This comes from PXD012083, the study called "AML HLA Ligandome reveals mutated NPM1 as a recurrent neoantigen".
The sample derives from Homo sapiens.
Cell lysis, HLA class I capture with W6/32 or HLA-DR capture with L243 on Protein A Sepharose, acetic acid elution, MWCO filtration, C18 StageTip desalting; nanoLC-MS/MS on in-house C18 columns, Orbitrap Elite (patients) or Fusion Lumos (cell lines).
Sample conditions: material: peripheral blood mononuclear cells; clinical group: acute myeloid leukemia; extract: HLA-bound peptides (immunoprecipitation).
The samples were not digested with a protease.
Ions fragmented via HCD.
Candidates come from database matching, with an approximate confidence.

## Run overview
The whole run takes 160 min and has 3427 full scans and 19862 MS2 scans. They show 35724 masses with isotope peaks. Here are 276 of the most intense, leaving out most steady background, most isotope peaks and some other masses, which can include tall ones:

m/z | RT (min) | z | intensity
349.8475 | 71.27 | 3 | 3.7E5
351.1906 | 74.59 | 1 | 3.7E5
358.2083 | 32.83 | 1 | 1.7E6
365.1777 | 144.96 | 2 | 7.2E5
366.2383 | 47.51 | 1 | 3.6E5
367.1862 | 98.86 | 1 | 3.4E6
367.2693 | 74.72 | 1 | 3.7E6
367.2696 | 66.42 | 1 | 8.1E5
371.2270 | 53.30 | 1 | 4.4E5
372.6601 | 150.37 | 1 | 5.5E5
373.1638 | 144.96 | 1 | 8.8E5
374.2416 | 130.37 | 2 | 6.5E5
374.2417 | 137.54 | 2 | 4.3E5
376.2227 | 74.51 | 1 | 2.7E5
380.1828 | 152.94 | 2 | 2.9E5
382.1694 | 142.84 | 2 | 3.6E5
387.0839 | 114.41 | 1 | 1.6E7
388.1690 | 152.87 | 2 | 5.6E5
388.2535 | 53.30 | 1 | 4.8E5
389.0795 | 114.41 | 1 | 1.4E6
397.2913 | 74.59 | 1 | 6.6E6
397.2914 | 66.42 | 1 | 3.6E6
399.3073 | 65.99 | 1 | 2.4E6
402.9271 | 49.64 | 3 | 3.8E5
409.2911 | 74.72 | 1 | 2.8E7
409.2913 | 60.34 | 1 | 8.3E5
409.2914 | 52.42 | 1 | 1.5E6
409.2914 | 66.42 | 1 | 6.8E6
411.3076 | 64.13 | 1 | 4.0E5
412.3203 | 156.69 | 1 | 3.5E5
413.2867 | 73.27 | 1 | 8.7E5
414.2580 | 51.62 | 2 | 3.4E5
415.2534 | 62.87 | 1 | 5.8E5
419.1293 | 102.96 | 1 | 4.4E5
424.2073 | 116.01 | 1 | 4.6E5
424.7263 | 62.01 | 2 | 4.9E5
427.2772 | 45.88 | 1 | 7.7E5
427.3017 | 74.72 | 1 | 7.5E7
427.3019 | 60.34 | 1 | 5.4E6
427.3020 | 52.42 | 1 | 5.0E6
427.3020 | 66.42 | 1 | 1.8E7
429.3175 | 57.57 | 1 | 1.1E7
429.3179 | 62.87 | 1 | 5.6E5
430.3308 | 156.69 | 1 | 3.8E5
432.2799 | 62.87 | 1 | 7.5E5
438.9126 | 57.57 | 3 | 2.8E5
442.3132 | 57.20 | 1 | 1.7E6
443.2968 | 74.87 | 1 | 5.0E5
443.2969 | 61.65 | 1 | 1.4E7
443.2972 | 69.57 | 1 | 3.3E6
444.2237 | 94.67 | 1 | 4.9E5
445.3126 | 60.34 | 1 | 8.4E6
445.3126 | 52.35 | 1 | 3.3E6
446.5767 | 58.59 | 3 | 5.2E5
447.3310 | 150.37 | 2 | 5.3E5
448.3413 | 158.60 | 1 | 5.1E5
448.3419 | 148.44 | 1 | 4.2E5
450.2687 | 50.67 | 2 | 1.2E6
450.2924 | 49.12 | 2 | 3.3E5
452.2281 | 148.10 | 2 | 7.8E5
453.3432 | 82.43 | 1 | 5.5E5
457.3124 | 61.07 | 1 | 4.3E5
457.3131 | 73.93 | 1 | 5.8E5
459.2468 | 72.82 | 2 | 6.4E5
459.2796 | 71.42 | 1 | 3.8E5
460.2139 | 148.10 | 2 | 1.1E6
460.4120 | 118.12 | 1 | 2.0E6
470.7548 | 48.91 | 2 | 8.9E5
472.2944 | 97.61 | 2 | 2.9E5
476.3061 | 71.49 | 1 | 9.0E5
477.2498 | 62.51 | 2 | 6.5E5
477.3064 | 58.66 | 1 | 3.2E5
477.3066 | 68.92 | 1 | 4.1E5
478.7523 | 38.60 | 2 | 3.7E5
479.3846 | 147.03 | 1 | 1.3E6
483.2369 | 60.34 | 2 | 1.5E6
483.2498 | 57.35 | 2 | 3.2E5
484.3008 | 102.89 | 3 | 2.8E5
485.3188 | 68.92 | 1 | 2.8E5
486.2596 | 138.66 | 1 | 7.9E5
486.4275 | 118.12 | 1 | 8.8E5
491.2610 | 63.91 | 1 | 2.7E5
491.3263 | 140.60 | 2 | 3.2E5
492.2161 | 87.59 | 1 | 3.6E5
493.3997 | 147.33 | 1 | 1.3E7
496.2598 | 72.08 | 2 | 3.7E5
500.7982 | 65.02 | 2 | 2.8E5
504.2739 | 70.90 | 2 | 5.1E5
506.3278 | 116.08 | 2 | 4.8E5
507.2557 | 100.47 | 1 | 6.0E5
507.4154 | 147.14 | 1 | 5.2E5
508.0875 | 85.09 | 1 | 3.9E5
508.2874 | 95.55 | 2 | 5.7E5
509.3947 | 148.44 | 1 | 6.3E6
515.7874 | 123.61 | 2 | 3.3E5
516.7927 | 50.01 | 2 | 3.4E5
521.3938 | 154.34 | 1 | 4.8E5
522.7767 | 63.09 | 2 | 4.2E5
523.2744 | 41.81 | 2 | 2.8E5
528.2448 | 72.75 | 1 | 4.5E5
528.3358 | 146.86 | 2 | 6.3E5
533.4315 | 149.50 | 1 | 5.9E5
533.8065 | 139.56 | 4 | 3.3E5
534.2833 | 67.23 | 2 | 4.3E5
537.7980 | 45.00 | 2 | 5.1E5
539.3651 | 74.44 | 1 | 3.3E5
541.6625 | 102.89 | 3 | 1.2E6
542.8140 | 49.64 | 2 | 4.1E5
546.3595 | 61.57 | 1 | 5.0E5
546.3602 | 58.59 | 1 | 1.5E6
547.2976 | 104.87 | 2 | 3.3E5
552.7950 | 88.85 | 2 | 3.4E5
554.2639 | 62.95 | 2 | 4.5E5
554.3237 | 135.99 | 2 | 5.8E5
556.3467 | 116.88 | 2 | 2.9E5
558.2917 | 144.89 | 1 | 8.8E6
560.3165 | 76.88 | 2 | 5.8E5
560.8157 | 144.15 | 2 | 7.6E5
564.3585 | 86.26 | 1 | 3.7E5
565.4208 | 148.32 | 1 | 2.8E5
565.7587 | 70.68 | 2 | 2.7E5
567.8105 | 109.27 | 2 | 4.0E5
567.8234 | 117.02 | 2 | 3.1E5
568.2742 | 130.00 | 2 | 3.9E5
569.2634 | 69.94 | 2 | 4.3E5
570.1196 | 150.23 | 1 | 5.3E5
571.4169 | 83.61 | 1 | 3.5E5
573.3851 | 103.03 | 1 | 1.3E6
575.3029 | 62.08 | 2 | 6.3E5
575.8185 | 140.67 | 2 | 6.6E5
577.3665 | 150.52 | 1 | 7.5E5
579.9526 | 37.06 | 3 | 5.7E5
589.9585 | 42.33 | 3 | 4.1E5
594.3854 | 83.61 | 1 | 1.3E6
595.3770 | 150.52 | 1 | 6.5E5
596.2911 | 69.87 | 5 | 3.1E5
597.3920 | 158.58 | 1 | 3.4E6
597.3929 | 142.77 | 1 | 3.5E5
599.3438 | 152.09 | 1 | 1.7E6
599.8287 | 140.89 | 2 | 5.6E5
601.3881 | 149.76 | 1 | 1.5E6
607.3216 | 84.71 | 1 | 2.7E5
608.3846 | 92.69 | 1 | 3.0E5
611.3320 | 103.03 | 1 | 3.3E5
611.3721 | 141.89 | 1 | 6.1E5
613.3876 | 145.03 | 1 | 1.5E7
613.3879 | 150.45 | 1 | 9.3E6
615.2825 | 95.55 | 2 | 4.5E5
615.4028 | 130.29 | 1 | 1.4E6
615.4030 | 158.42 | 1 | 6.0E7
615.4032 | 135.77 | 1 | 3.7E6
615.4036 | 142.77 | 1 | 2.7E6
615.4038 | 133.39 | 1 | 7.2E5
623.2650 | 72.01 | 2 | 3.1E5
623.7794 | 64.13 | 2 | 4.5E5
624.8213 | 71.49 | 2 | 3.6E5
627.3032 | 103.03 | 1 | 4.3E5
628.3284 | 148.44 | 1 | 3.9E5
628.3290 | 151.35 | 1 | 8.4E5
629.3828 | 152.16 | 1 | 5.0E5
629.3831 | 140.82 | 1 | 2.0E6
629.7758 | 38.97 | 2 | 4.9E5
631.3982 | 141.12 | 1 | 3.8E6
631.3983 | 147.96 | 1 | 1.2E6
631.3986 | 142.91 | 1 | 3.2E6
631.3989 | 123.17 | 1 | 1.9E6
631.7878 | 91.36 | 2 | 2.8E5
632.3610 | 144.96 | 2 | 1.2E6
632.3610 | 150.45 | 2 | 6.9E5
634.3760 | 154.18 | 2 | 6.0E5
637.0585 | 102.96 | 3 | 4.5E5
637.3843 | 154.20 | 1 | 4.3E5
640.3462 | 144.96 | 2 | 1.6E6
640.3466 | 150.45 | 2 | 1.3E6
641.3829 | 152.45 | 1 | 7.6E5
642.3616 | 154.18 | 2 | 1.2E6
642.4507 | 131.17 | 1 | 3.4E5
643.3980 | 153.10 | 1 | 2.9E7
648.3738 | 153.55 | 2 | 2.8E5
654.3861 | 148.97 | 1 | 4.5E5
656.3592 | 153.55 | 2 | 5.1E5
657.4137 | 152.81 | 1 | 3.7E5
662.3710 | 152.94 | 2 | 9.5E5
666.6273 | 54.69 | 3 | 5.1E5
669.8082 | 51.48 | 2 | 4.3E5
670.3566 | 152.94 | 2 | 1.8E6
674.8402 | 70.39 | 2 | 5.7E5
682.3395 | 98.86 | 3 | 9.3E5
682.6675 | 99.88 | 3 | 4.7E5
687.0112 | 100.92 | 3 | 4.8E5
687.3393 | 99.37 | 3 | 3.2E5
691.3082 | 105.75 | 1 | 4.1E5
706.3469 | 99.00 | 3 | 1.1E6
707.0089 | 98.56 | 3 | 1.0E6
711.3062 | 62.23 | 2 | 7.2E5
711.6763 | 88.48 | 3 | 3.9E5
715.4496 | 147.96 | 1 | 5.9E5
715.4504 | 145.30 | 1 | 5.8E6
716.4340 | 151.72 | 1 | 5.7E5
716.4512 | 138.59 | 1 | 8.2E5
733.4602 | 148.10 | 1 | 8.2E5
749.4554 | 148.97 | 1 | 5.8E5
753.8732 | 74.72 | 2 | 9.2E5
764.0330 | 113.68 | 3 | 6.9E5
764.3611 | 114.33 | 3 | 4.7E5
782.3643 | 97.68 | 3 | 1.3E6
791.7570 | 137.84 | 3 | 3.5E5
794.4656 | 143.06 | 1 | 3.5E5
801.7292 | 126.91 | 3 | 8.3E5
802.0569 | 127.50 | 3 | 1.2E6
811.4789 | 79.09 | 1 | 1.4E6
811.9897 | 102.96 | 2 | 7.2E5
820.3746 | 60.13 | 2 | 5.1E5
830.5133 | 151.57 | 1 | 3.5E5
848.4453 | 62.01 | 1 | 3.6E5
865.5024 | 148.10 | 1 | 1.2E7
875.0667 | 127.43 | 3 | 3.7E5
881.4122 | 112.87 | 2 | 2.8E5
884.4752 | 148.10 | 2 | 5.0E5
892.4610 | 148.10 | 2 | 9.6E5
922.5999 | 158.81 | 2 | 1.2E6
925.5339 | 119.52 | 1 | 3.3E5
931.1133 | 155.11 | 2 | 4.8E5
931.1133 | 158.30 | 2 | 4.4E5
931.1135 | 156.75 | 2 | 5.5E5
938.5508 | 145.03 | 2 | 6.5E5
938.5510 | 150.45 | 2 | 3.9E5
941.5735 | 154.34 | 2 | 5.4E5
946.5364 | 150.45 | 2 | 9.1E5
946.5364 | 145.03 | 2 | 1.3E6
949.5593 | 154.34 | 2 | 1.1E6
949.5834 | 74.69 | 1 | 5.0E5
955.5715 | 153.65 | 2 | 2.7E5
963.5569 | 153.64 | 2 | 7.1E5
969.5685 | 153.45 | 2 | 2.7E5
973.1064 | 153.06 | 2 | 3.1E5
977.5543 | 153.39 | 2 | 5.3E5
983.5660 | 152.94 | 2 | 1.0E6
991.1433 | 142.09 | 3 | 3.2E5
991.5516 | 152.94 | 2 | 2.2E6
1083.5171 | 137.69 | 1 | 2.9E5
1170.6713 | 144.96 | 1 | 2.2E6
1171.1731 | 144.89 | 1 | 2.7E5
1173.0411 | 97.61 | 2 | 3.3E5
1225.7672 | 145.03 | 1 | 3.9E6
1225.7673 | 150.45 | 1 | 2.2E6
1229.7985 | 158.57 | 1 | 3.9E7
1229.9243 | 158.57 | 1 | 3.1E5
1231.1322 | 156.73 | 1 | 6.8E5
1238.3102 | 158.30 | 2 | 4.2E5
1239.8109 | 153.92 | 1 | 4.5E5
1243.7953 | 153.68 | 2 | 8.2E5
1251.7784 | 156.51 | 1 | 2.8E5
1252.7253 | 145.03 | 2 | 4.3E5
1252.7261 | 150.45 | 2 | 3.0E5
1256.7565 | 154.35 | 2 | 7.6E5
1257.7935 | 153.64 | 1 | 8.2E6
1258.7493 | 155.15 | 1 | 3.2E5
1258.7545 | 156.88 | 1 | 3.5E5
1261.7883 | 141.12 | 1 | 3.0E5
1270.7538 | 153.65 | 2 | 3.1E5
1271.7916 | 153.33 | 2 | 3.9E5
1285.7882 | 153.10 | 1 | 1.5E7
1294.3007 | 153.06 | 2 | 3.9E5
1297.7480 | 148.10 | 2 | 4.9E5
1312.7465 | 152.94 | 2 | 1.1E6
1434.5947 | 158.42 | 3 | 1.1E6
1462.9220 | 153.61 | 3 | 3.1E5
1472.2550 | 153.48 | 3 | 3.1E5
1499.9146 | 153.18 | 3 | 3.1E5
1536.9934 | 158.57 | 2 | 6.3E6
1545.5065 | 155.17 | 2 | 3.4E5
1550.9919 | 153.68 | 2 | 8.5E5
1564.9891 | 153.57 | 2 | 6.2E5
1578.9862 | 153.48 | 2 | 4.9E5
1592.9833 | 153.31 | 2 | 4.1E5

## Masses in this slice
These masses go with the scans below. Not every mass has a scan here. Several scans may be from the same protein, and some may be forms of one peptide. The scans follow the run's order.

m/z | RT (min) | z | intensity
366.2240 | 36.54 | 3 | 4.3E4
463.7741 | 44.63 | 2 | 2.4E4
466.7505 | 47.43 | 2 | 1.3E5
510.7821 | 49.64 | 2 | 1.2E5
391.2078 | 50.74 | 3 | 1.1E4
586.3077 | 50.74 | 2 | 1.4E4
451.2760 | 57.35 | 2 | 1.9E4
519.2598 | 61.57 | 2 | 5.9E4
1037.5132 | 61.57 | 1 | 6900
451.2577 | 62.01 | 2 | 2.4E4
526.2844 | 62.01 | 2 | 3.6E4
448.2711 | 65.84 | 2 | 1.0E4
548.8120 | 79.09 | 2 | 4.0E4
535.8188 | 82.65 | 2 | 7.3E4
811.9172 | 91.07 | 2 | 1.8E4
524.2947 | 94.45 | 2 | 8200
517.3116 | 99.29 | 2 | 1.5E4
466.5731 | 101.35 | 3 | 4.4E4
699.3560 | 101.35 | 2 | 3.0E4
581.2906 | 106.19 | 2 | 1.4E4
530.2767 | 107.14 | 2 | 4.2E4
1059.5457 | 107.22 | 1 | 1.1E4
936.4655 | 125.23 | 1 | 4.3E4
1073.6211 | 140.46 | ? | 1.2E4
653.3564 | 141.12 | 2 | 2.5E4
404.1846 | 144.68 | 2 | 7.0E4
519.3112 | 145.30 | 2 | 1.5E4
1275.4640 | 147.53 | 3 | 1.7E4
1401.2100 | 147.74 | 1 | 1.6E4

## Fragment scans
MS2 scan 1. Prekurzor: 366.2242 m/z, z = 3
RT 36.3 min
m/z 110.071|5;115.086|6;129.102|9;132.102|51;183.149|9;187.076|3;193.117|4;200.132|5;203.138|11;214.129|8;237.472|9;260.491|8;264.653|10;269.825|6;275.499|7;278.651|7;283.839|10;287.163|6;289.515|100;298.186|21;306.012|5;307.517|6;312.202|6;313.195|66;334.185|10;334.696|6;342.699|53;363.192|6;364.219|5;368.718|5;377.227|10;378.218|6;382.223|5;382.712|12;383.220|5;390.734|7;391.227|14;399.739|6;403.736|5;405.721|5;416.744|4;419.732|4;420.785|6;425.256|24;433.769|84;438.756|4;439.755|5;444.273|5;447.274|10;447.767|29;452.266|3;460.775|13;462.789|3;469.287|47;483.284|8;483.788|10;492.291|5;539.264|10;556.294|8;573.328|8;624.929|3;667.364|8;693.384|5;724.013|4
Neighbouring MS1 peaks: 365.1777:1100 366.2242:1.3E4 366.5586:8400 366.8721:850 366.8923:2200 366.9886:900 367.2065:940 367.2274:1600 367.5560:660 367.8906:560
Identified fragments:
- 132.102: y1 +L
- 203.138: y2 +A
- 214.129: b3^2 +NRR
- 556.294: b4 +E
- 278.651: b4^2
- 342.699: b5^2 +K
- 391.227: b6^2 +P
- 447.767: b7^2 +L
- 483.284: b8^2 +A
- 539.264: b4-NH3
- 667.364: b5-NH3
- 334.185: b5-NH3^2
- 382.223: b6-H2O^2
- 382.712: b6-NH3^2
- 438.756: b7-H2O^2
Assignment: NRREKPLAL
Match confidence: secure

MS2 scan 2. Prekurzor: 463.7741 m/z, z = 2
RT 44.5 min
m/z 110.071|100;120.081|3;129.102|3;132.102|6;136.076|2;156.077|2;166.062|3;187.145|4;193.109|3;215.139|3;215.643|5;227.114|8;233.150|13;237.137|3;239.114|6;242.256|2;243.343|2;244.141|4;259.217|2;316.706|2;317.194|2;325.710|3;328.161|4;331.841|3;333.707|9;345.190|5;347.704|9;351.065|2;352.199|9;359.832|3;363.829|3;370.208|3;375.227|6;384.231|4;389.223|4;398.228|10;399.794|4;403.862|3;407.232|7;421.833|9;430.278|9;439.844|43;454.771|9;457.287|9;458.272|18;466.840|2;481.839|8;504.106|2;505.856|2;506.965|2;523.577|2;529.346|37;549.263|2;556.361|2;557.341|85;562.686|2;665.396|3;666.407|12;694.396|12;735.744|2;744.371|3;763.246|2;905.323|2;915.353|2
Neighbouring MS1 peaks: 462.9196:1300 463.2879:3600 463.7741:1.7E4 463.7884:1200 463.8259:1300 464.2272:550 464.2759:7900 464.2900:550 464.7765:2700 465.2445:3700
Identified fragments:
- 132.102: y1 +L
- 233.150: y2 +T
- 370.208: y3 +H
- 244.141: b2 +SR
- 345.190: b3 +T
- 458.272: b4 +I
- 557.341: b5 +V
- 694.396: b6 +H
- 347.704: b6^2
- 398.228: b7^2 +T
- 215.139: y2-H2O
- 352.199: y3-H2O
- 665.396: y6-H2O
- 227.114: b2-NH3
- 328.161: b3-NH3
- 389.223: b7-H2O^2
- 317.194: a3
- 430.278: a4
- 529.346: a5
- 666.407: a6
- 454.771: precursor-H2O^2
- 237.137: int VH
- 239.114: int HT
- 110.071: imm(H)
Assignment: SRTIVHTL
Match confidence: secure

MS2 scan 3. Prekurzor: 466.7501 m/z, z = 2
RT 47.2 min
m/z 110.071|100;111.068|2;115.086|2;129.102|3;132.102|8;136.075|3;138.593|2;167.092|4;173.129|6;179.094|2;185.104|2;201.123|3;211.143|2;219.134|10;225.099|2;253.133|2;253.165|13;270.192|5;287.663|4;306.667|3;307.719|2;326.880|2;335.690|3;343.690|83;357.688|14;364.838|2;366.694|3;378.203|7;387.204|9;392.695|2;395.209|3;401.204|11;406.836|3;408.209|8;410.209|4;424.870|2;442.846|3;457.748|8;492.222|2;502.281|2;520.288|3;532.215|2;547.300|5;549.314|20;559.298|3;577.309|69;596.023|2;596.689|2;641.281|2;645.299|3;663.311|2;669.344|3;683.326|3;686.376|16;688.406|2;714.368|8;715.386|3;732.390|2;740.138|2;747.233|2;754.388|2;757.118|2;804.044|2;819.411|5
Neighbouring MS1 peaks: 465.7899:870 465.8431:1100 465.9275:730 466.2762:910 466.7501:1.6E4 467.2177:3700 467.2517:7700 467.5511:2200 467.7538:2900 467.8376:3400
Identified fragments:
- 132.102: y1 +L
- 219.134: y2 +S
- 663.311: y6
- 819.411: y7 +R
- 410.209: y7^2
- 270.192: b2 +IR
- 520.288: b4 +YS
- 577.309: b5 +G
- 714.368: b6 +H
- 357.688: b6^2
- 401.204: b7^2 +S
- 201.123: y2-H2O
- 645.299: y6-H2O
- 253.165: b2-NH3
- 502.281: b4-H2O
- 559.298: b5-H2O
- 392.695: b7-NH3^2
- 549.314: a5
- 686.376: a6
- 457.748: precursor-H2O^2
- 225.099: int HS
- 110.071: imm(H)
- 136.075: imm(Y)
Assignment: IRYSGHSL
Match confidence: secure

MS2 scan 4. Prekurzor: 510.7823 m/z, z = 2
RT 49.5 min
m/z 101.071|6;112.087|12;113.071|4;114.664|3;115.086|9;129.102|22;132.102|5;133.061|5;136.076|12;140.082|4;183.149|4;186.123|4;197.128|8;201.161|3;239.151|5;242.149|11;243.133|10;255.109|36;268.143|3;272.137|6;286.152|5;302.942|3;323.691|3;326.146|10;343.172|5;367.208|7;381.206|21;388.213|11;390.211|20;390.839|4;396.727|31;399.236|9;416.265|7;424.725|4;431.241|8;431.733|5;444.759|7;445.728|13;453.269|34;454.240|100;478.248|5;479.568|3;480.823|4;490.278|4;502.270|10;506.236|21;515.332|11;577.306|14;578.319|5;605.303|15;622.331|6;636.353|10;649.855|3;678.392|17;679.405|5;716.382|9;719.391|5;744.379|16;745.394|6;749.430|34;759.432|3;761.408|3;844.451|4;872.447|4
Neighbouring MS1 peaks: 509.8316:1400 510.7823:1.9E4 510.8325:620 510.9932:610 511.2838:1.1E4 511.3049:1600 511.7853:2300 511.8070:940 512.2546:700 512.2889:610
Identified fragments:
- 132.102: y1 +L
- 416.265: y3 +RQ
- 515.332: y4 +V
- 678.392: y5 +Y
- 749.430: y6 +A
- 453.269: y7^2 +R
- 272.137: b2 +DR
- 343.172: b3 +A
- 506.236: b4 +Y
- 605.303: b5 +V
- 761.408: b6 +R
- 381.206: b6^2
- 242.149: y2-H2O
- 243.133: y2-NH3
- 399.236: y3-NH3
- 444.759: y7-NH3^2
- 255.109: b2-NH3
- 326.146: b3-NH3
- 744.379: b6-NH3
- 577.306: a5
- 502.270: precursor-NH3^2
- 490.278: int RAYV
- 101.071: imm(Q)
- 112.087: imm(R-NH3)
- 136.076: imm(Y)
Assignment: DRAYVRQL
Match confidence: secure

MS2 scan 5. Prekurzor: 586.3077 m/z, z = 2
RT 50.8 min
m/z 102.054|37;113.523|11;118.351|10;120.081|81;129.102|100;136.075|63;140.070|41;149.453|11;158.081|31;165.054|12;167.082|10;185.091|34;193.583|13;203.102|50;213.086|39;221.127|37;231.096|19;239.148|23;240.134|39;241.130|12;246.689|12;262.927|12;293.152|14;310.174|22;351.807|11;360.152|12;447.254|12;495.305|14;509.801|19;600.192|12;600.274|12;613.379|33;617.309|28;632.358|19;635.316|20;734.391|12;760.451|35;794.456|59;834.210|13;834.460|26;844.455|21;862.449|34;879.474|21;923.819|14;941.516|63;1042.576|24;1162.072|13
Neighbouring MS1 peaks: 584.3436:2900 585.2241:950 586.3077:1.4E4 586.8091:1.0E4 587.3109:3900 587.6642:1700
Identified fragments:
- 310.174: y2 +KY
- 794.456: y6
- 941.516: y7 +F
- 1042.576: y8 +T
- 231.096: b2 +ET
- 635.316: b5 +FTR
- 734.391: b6 +V
- 862.449: b7 +Q
- 293.152: y2-NH3
- 213.086: b2-H2O
- 360.152: b3-H2O
- 617.309: b5-H2O
- 102.054: a1
- 203.102: a2
- 120.081: imm(F)
- 136.075: imm(Y)
Assignment: ETFTRVQKY
Match confidence: secure

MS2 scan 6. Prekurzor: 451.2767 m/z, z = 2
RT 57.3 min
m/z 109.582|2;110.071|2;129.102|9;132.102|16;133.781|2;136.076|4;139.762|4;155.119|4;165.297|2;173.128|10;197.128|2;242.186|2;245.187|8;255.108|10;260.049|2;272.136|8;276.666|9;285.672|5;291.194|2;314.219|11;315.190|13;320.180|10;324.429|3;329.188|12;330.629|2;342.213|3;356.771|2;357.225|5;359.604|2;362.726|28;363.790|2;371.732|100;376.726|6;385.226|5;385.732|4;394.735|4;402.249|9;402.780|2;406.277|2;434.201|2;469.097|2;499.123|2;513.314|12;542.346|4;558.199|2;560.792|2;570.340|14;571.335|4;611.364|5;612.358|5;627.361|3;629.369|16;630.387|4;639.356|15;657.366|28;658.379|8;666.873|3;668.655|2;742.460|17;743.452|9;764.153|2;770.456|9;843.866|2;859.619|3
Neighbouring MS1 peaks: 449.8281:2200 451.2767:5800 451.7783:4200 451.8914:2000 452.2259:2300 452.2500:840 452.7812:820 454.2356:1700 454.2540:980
Identified fragments:
- 132.102: y1 +L
- 245.187: y2 +L
- 272.136: b2 +DR
- 385.226: b3 +I
- 513.314: b4 +K
- 570.340: b5 +G
- 285.672: b5^2
- 657.366: b6 +S
- 329.188: b6^2
- 770.456: b7 +L
- 385.732: b7^2
- 255.108: b2-NH3
- 276.666: b5-H2O^2
- 639.356: b6-H2O
- 320.180: b6-H2O^2
- 376.726: b7-H2O^2
- 357.225: a3
- 542.346: a5
- 742.460: a7
Assignment: DRIKGSLL
Match confidence: secure

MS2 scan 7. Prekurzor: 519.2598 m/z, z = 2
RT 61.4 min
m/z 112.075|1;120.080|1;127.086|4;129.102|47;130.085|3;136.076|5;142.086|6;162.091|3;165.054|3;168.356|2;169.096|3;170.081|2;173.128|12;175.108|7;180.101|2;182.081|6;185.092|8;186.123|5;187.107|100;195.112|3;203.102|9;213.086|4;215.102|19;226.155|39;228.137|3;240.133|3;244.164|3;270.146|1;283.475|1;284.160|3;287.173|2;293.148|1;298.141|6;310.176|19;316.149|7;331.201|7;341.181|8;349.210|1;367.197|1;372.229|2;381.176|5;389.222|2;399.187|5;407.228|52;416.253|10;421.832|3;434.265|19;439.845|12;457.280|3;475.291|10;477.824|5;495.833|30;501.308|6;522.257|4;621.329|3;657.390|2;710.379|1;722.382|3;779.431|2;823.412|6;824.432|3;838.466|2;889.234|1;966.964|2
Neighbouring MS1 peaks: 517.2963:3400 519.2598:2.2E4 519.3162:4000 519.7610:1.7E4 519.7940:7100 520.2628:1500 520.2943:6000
Identified fragments:
- 182.081: y1 +Y
- 310.176: y2 +K
- 407.228: y3 +P
- 522.257: y4 +D
- 621.329: y5 +V
- 823.412: y7 +TT
- 215.102: b2 +DV
- 316.149: b3 +T
- 293.148: y2-NH3
- 298.141: b3-H2O
- 399.187: b4-H2O
- 187.107: a2
- 175.108: int TT-CO
- 185.092: int DP-CO
- 203.102: int TT
- 213.086: int DP
- 226.155: int PK
- 341.181: int DPK
- 136.076: imm(Y)
Assignment: DVTTVDPKY
Match confidence: secure

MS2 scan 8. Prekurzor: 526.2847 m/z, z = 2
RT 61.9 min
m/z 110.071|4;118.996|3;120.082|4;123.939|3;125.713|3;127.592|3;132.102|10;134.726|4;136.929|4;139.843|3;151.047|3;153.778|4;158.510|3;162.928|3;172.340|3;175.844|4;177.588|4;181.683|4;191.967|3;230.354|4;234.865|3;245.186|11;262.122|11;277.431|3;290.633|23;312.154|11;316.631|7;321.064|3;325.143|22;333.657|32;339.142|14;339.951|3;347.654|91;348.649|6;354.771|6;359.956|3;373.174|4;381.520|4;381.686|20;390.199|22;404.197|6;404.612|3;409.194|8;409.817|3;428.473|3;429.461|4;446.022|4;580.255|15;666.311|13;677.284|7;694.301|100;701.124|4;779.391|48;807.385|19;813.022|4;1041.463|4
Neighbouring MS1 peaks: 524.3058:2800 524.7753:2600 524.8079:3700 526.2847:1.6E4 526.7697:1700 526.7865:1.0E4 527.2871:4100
Identified fragments:
- 132.102: y1 +L
- 245.186: y2 +L
- 409.194: b3 +DRH
- 262.122: b4^2 +N
- 580.255: b5 +G
- 290.633: b5^2
- 694.301: b6 +N
- 347.654: b6^2
- 807.385: b7 +I
- 404.197: b7^2
- 339.142: b6-NH3^2
- 666.311: a6
- 779.391: a7
- 110.071: imm(H)
Assignment: DRHNGNILL
Match confidence: secure

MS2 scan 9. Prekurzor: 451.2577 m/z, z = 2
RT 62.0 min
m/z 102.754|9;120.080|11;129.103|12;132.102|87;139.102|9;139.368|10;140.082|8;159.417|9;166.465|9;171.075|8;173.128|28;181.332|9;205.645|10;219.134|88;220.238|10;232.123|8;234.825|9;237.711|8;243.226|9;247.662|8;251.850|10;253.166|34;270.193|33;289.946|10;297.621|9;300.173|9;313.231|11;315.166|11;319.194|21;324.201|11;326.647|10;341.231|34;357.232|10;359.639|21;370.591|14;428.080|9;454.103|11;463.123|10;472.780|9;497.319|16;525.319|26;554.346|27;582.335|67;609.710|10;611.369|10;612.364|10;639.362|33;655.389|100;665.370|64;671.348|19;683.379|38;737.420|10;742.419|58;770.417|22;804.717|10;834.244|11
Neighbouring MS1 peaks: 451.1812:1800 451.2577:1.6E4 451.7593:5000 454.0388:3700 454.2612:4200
Identified fragments:
- 132.102: y1 +L
- 219.134: y2 +S
- 270.193: b2 +IR
- 341.231: b3 +A
- 525.319: b5 +PS
- 582.335: b6 +G
- 683.379: b7 +T
- 770.417: b8 +S
- 253.166: b2-NH3
- 324.201: b3-NH3
- 665.370: b7-H2O
- 313.231: a3
- 497.319: a5
- 554.346: a6
- 655.389: a7
- 742.419: a8
Assignment: IRAPSGTSL
Match confidence: secure

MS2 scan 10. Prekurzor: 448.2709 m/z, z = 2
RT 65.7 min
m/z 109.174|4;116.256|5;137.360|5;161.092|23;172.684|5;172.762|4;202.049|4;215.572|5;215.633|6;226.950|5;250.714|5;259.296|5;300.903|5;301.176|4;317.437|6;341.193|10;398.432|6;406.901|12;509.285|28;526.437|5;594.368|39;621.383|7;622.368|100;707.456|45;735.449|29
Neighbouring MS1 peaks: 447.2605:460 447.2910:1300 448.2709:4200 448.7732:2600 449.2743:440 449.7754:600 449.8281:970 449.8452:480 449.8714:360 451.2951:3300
Identified fragments:
- 161.092: y2 +AA
- 341.193: b3 +[Acetyl]-ARA
- 509.285: b5 +AP
- 622.368: b6 +L
- 735.449: b7 +L
- 594.368: a6
- 707.456: a7
Assignment: [Acetyl]-ARAAPLLAA
Match confidence: probable

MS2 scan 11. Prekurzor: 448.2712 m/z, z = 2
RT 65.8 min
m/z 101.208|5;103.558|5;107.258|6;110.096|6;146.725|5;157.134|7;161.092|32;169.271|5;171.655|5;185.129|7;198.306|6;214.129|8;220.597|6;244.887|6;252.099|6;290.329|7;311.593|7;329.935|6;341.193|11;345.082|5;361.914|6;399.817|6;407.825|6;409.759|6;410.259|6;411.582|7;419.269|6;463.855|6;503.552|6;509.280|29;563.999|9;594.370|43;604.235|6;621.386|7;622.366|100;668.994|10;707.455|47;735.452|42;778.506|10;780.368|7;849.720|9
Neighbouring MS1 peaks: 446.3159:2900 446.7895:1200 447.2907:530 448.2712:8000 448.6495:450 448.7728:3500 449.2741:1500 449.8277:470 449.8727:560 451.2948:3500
Same precursor as scan 10 and at about the same time. Shared peaks include scan 10's b3, b5, b6, b7 and y2.
Identified fragments:
- 161.092: y2 +AA
- 341.193: b3 +[Acetyl]-ARA
- 509.280: b5 +AP
- 622.366: b6 +L
- 735.452: b7 +L
- 594.370: a6
- 707.455: a7
- 157.134: int LA-CO
- 185.129: int LA
Assignment: [Acetyl]-ARAAPLLAA
Match confidence: probable

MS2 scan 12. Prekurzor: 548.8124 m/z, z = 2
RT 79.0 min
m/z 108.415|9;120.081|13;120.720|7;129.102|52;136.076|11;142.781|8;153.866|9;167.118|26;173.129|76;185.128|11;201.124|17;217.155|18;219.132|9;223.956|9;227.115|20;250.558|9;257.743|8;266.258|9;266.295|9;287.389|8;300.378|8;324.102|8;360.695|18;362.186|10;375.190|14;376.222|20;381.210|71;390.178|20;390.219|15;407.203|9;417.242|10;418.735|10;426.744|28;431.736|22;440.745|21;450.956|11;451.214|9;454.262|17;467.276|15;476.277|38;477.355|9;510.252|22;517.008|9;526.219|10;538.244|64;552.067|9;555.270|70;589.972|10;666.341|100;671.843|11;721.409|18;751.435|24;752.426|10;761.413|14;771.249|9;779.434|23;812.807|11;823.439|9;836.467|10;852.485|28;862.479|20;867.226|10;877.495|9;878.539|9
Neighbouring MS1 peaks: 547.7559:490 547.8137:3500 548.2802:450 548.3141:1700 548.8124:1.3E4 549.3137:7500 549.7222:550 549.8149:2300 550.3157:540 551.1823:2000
Identified fragments:
- 217.155: y2 +VV
- 407.203: b3 +SRY
- 538.244: b4 +M
- 666.341: b5 +K
- 779.434: b6 +L
- 390.219: b6^2
- 440.745: b7^2 +T
- 836.467: y7-NH3
- 418.735: y7-NH3^2
- 227.115: b2-NH3
- 390.178: b3-NH3
- 761.413: b6-H2O
- 381.210: b6-H2O^2
- 431.736: b7-H2O^2
- 510.252: a4
- 751.435: a6
- 451.214: int RYM
- 136.076: imm(Y)
Assignment: SRYMKLTVV
Match confidence: probable

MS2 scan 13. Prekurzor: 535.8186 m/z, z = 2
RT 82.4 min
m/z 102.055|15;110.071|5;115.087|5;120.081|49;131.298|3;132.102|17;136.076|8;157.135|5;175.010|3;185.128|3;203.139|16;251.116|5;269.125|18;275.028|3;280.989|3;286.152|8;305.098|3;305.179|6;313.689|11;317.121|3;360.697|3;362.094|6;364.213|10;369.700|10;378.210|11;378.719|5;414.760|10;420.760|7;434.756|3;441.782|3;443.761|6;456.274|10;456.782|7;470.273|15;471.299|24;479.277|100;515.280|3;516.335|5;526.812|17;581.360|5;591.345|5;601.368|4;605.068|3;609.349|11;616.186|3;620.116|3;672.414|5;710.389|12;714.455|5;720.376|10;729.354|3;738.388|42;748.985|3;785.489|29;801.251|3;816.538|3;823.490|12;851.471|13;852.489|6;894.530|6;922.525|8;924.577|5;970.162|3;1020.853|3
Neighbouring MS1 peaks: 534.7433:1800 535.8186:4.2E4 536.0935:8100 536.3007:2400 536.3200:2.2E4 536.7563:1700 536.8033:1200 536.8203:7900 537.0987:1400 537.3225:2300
Identified fragments:
- 132.102: y1 +L
- 203.139: y2 +A
- 601.368: y5 +REL
- 714.455: y6 +L
- 785.489: y7 +A
- 471.299: y8^2 +R
- 286.152: b2 +ER
- 470.273: b4 +AL
- 313.689: b5^2 +R
- 378.210: b6^2 +E
- 434.756: b7^2 +L
- 185.128: y2-H2O
- 269.125: b2-NH3
- 609.349: b5-NH3
- 305.179: b5-NH3^2
- 738.388: b6-NH3
- 369.700: b6-NH3^2
- 851.471: b7-NH3
- 102.055: a1
- 526.812: precursor-H2O^2
Assignment: ERALRELAL
Match confidence: secure

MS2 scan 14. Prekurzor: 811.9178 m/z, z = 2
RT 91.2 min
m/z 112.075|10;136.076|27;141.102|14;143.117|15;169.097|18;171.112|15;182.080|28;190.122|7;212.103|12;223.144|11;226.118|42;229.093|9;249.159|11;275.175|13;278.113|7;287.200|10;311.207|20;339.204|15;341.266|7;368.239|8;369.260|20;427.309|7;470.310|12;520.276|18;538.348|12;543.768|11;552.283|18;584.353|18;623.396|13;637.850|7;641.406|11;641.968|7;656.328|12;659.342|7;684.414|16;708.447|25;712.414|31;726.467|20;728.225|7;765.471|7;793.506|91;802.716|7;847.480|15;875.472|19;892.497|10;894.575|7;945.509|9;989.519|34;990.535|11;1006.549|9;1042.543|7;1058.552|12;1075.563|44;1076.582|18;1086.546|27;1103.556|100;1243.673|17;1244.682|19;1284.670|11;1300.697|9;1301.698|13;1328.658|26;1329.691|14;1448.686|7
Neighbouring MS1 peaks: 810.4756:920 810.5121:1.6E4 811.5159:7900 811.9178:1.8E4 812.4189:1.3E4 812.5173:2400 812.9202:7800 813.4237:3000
Identified fragments:
- 182.080: y1 +Y
- 520.276: y5
- 369.260: b3 +RVI
- 470.310: b4 +T
- 584.353: b5 +N
- 712.414: b6 +Q
- 875.472: b7 +Y
- 989.519: b8 +N
- 1103.556: b9 +N
- 552.283: b9^2
- 1328.658: b12 +PAG
- 1086.546: b9-NH3
- 543.768: b9-NH3^2
- 656.328: b12-NH3^2
- 341.266: a3
- 684.414: a6
- 847.480: a7
- 1075.563: a9
- 226.118: int PAG
- 339.204: int PAGL
- 136.076: imm(Y)
Assignment: RVITNQYNNPAGLY
Match confidence: secure

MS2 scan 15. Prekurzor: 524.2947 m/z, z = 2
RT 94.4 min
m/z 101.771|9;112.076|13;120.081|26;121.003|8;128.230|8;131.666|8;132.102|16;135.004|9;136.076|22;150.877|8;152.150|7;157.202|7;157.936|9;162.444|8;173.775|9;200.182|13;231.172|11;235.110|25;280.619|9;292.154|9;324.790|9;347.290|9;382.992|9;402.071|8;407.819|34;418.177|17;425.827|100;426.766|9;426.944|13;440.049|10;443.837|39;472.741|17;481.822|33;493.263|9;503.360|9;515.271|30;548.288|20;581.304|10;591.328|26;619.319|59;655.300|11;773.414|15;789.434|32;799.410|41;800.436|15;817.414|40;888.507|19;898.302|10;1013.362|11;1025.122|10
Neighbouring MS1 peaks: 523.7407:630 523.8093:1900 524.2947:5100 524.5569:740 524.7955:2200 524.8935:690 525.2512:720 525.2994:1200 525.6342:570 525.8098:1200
Identified fragments:
- 132.102: y1 +L
- 231.172: y2 +V
- 548.288: b4
- 619.319: b5 +A
- 817.414: b7 +PT
- 418.177: b3-NH3
- 799.410: b7-H2O
- 591.328: a5
- 136.076: imm(Y)
Assignment: DRYIAPTVL
Match confidence: probable

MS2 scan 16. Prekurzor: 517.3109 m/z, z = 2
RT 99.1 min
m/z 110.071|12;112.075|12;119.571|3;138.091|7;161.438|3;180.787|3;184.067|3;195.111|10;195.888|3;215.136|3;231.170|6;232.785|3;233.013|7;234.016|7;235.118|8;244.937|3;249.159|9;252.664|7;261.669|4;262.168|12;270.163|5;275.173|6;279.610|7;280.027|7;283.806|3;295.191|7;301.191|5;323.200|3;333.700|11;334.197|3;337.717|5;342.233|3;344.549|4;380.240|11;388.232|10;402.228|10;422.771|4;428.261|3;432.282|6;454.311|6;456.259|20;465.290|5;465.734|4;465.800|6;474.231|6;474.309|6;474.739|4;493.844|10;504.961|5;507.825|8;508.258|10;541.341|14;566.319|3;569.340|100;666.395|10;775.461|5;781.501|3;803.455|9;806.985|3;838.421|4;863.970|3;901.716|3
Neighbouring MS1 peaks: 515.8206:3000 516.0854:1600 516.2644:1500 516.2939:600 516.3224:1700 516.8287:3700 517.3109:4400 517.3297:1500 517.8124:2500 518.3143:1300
Identified fragments:
- 231.170: y2 +VL
- 465.290: y4 +PH
- 456.259: b4
- 569.340: b5 +L
- 666.395: b6 +P
- 333.700: b6^2
- 803.455: b7 +H
- 402.228: b7^2
- 428.261: a4
- 775.461: a7
- 454.311: int RALL
- 110.071: imm(H)
Assignment: DRALLPHVL
Match confidence: probable

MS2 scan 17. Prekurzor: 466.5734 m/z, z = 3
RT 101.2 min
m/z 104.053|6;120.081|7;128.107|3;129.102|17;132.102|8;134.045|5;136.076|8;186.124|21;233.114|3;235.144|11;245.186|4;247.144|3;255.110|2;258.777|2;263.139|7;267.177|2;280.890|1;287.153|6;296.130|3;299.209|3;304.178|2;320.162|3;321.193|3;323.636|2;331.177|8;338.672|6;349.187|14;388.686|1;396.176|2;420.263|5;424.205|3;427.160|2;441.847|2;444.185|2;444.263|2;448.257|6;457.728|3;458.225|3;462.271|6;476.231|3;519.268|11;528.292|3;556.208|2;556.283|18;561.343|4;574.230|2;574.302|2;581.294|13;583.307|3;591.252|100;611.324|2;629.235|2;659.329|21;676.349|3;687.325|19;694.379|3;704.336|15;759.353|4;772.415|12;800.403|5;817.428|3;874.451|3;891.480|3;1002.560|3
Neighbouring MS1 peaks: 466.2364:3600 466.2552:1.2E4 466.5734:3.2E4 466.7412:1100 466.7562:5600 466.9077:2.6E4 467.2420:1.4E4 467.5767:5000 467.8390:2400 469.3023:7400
Identified fragments:
- 134.045: y1 +D
- 233.114: y2 +V
- 396.176: y3 +Y
- 581.294: y5 +GK
- 694.379: y6 +L
- 304.178: b2 +FR
- 476.231: b4 +DG
- 591.252: b5 +D
- 296.130: b5^2
- 704.336: b6 +I
- 817.428: b7 +L
- 874.451: b8 +G
- 583.307: b10^2 +KY
- 287.153: b2-NH3
- 574.230: b5-NH3
- 800.403: b7-NH3
- 574.302: b10-H2O^2
- 186.124: int GK
- 235.144: int YV-CO
- 263.139: int YV
- 299.209: int LGK
- 349.187: int GKY
- 444.185: int RDGD
- 448.257: int GKYV
- 462.271: int LGKY
- 120.081: imm(F)
- 136.076: imm(Y)
Assignment: FRDGDILGKYVD
Match confidence: secure

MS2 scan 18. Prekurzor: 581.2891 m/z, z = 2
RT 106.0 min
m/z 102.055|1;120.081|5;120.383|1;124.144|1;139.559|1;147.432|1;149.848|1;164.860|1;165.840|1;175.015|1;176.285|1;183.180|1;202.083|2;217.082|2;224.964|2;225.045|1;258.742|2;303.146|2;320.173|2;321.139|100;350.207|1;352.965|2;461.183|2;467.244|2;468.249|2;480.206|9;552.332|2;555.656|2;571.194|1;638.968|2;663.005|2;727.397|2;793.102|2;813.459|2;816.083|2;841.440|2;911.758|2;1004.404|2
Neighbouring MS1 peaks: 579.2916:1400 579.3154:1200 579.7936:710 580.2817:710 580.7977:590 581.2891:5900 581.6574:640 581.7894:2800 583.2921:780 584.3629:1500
Identified fragments:
- 321.139: y3 +SNT
- 320.173: b2 +YR
- 467.244: b3 +F
- 727.397: b5 +LF
- 841.440: b6 +N
- 102.055: y1-H2O
- 217.082: y2-NH3
- 303.146: b2-NH3
- 202.083: int NS
- 120.081: imm(F)
Assignment: YRFLFNSNT
Match confidence: probable

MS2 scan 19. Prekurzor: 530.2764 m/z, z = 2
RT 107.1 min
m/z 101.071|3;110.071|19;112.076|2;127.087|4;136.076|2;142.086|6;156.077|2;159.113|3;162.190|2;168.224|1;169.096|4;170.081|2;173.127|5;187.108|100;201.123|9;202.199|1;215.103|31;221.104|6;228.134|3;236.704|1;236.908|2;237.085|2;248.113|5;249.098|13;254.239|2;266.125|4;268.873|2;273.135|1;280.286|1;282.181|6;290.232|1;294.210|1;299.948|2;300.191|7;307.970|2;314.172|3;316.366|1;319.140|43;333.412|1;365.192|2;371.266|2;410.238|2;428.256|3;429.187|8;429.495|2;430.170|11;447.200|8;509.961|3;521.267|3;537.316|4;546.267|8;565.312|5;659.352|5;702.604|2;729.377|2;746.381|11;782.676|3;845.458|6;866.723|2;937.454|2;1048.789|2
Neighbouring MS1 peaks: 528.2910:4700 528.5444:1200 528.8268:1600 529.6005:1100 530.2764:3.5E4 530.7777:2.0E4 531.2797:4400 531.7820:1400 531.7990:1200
Identified fragments:
- 319.140: y2 +HY
- 447.200: y3 +Q
- 546.267: y4 +V
- 659.352: y5 +L
- 746.381: y6 +S
- 845.458: y7 +V
- 215.103: b2 +DV
- 314.172: b3 +V
- 429.187: y3-H2O
- 430.170: y3-NH3
- 187.108: a2
- 521.267: precursor-H2O^2
- 173.127: int SL-CO
- 201.123: int SL
- 228.134: int VQ
- 266.125: int QH
- 282.181: int VSL-H2O
- 300.191: int VSL
- 365.192: int VQH
- 101.071: imm(Q)
- 110.071: imm(H)
- 136.076: imm(Y)
Assignment: DVVSLVQHY
Match confidence: secure

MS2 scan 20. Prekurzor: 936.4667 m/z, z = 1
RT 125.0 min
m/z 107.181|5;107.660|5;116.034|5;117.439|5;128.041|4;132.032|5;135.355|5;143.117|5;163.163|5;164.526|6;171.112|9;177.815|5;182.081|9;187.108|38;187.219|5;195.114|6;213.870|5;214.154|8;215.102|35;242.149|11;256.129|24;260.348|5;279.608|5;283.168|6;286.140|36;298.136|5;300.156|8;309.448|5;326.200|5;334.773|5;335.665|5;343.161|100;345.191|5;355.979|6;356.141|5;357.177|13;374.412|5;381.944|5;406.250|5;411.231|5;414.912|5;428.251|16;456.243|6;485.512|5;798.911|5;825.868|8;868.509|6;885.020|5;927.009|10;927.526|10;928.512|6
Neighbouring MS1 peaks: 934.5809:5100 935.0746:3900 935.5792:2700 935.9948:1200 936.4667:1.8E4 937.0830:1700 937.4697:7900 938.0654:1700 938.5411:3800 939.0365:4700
Identified fragments:
- 182.081: y1 +Y
- 215.102: b2 +DV
- 286.140: b3 +A
- 343.161: b4 +G
- 456.243: b5 +I
- 187.108: a2
- 428.251: a5
- 143.117: int VA-CO
- 171.112: int VA
- 242.149: int AGI
- 300.156: int IAD
Assignment: DVAGIIADY
Match confidence: secure

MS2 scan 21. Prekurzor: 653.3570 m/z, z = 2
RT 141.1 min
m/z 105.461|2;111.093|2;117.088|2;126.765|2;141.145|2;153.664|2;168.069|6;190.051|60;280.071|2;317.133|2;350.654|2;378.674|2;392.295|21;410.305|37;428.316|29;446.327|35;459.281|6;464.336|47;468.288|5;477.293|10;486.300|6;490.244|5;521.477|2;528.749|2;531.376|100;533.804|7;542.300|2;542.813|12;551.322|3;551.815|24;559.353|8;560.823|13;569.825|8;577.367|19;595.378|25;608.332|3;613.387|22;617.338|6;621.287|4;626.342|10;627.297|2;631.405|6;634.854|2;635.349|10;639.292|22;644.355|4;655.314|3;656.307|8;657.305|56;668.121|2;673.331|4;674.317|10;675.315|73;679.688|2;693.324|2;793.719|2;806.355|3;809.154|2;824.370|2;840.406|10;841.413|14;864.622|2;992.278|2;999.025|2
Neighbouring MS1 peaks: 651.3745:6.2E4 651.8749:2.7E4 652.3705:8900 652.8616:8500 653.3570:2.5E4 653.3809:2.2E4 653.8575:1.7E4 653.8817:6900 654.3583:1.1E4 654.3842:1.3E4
Identified fragments: no ion series assigned
Assignment: unidentified

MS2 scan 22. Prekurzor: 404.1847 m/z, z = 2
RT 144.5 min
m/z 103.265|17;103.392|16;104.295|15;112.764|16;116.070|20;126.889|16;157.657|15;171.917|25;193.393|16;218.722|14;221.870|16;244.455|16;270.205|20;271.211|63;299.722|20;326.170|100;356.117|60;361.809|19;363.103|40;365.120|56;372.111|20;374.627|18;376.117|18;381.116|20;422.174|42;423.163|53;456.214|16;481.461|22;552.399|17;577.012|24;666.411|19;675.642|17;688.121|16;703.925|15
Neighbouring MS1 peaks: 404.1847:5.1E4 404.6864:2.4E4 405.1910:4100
Identified fragments: no ion series assigned
Assignment: no peptide assigned

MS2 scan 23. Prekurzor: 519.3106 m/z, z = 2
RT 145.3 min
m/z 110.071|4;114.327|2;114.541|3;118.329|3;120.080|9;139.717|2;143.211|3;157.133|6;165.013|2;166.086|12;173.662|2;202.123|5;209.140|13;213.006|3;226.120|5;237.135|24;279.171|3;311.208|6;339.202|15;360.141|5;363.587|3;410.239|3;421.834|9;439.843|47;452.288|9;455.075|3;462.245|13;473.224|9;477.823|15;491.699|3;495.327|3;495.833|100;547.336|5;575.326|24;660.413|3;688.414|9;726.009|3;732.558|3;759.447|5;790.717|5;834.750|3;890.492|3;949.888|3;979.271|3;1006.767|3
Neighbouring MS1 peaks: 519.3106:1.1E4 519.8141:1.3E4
Identified fragments:
- 166.086: y1 +F
- 279.171: y2 +L
- 237.135: b2 +HV
- 462.245: b5 +PAG
- 575.326: b6 +L
- 688.414: b7 +L
- 759.447: b8 +A
- 209.140: a2
- 547.336: a6
- 660.413: a7
- 226.120: int PAG
- 339.202: int PAGL
- 452.288: int PAGLL
- 110.071: imm(H)
- 120.080: imm(F)
Assignment: HVPAGLLALF
Match confidence: secure

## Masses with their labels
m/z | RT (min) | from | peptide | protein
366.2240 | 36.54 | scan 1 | NRREKPLAL | ALDH3B1
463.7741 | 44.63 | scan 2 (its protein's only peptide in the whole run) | SRTIVHTL | MRPL22 (rests on one peptide)
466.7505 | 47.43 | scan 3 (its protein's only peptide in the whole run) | IRYSGHSL | GP1BA (rests on one peptide)
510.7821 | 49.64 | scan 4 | DRAYVRQL | SEC24C
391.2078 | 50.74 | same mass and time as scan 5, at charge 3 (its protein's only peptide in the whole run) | ETFTRVQKY | MAD2L1 (rests on one peptide)
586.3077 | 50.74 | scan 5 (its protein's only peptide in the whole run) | ETFTRVQKY | MAD2L1 (rests on one peptide)
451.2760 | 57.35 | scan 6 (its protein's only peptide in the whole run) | DRIKGSLL | YIPF2 (or a close relative) (rests on one peptide)
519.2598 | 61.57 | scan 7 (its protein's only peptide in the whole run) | DVTTVDPKY | TRGC2 (rests on one peptide)
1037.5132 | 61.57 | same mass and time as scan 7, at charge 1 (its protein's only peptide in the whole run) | DVTTVDPKY | TRGC2 (rests on one peptide)
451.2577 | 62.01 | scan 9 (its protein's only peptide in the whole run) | IRAPSGTSL | E2F4 (rests on one peptide)
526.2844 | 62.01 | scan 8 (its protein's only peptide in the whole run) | DRHNGNILL | PI4KB (rests on one peptide)
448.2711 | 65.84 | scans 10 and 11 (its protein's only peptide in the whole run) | [Acetyl]-ARAAPLLAA | PCYOX1L (rests on one peptide)
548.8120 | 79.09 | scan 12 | SRYMKLTVV | SEC24C
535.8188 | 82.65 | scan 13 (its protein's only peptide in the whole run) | ERALRELAL | C15orf39 (rests on one peptide)
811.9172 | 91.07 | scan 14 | RVITNQYNNPAGLY | PDLIM1
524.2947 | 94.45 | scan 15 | DRYIAPTVL | ALDH3B1 (or a close relative)
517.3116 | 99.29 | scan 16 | DRALLPHVL | HNRNPUL2
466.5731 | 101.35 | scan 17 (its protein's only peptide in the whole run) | FRDGDILGKYVD | HSPE1 (rests on one peptide)
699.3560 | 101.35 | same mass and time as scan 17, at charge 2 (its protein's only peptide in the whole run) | FRDGDILGKYVD | HSPE1 (rests on one peptide)
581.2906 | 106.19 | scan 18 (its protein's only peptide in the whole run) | YRFLFNSNT | PTPN1 (rests on one peptide)
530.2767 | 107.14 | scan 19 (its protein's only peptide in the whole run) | DVVSLVQHY | CISH (rests on one peptide)
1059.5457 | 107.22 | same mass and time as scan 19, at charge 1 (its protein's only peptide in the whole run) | DVVSLVQHY | CISH (rests on one peptide)
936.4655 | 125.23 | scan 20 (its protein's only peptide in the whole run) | DVAGIIADY | RIMKLB (rests on one peptide)
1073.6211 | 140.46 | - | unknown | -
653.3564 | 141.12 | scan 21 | unknown | -
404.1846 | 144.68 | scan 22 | unknown | -
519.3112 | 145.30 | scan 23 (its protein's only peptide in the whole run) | HVPAGLLALF | TMEM170A (rests on one peptide)
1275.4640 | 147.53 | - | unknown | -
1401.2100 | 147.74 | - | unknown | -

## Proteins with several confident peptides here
- Scans 1 and 15: 2 peptides of Aldehyde dehydrogenase family 3 member B1 (ALDH3B1, P43353). These scans cover residues 313-321 and 356-364 of its 468 residues. 1 of the peptides could also come from a close relative.
- Scans 4 and 12: 2 peptides of Protein transport protein Sec24C (SEC24C, P53992). These scans cover residues 927-934 and 1044-1052 of its 1094 residues.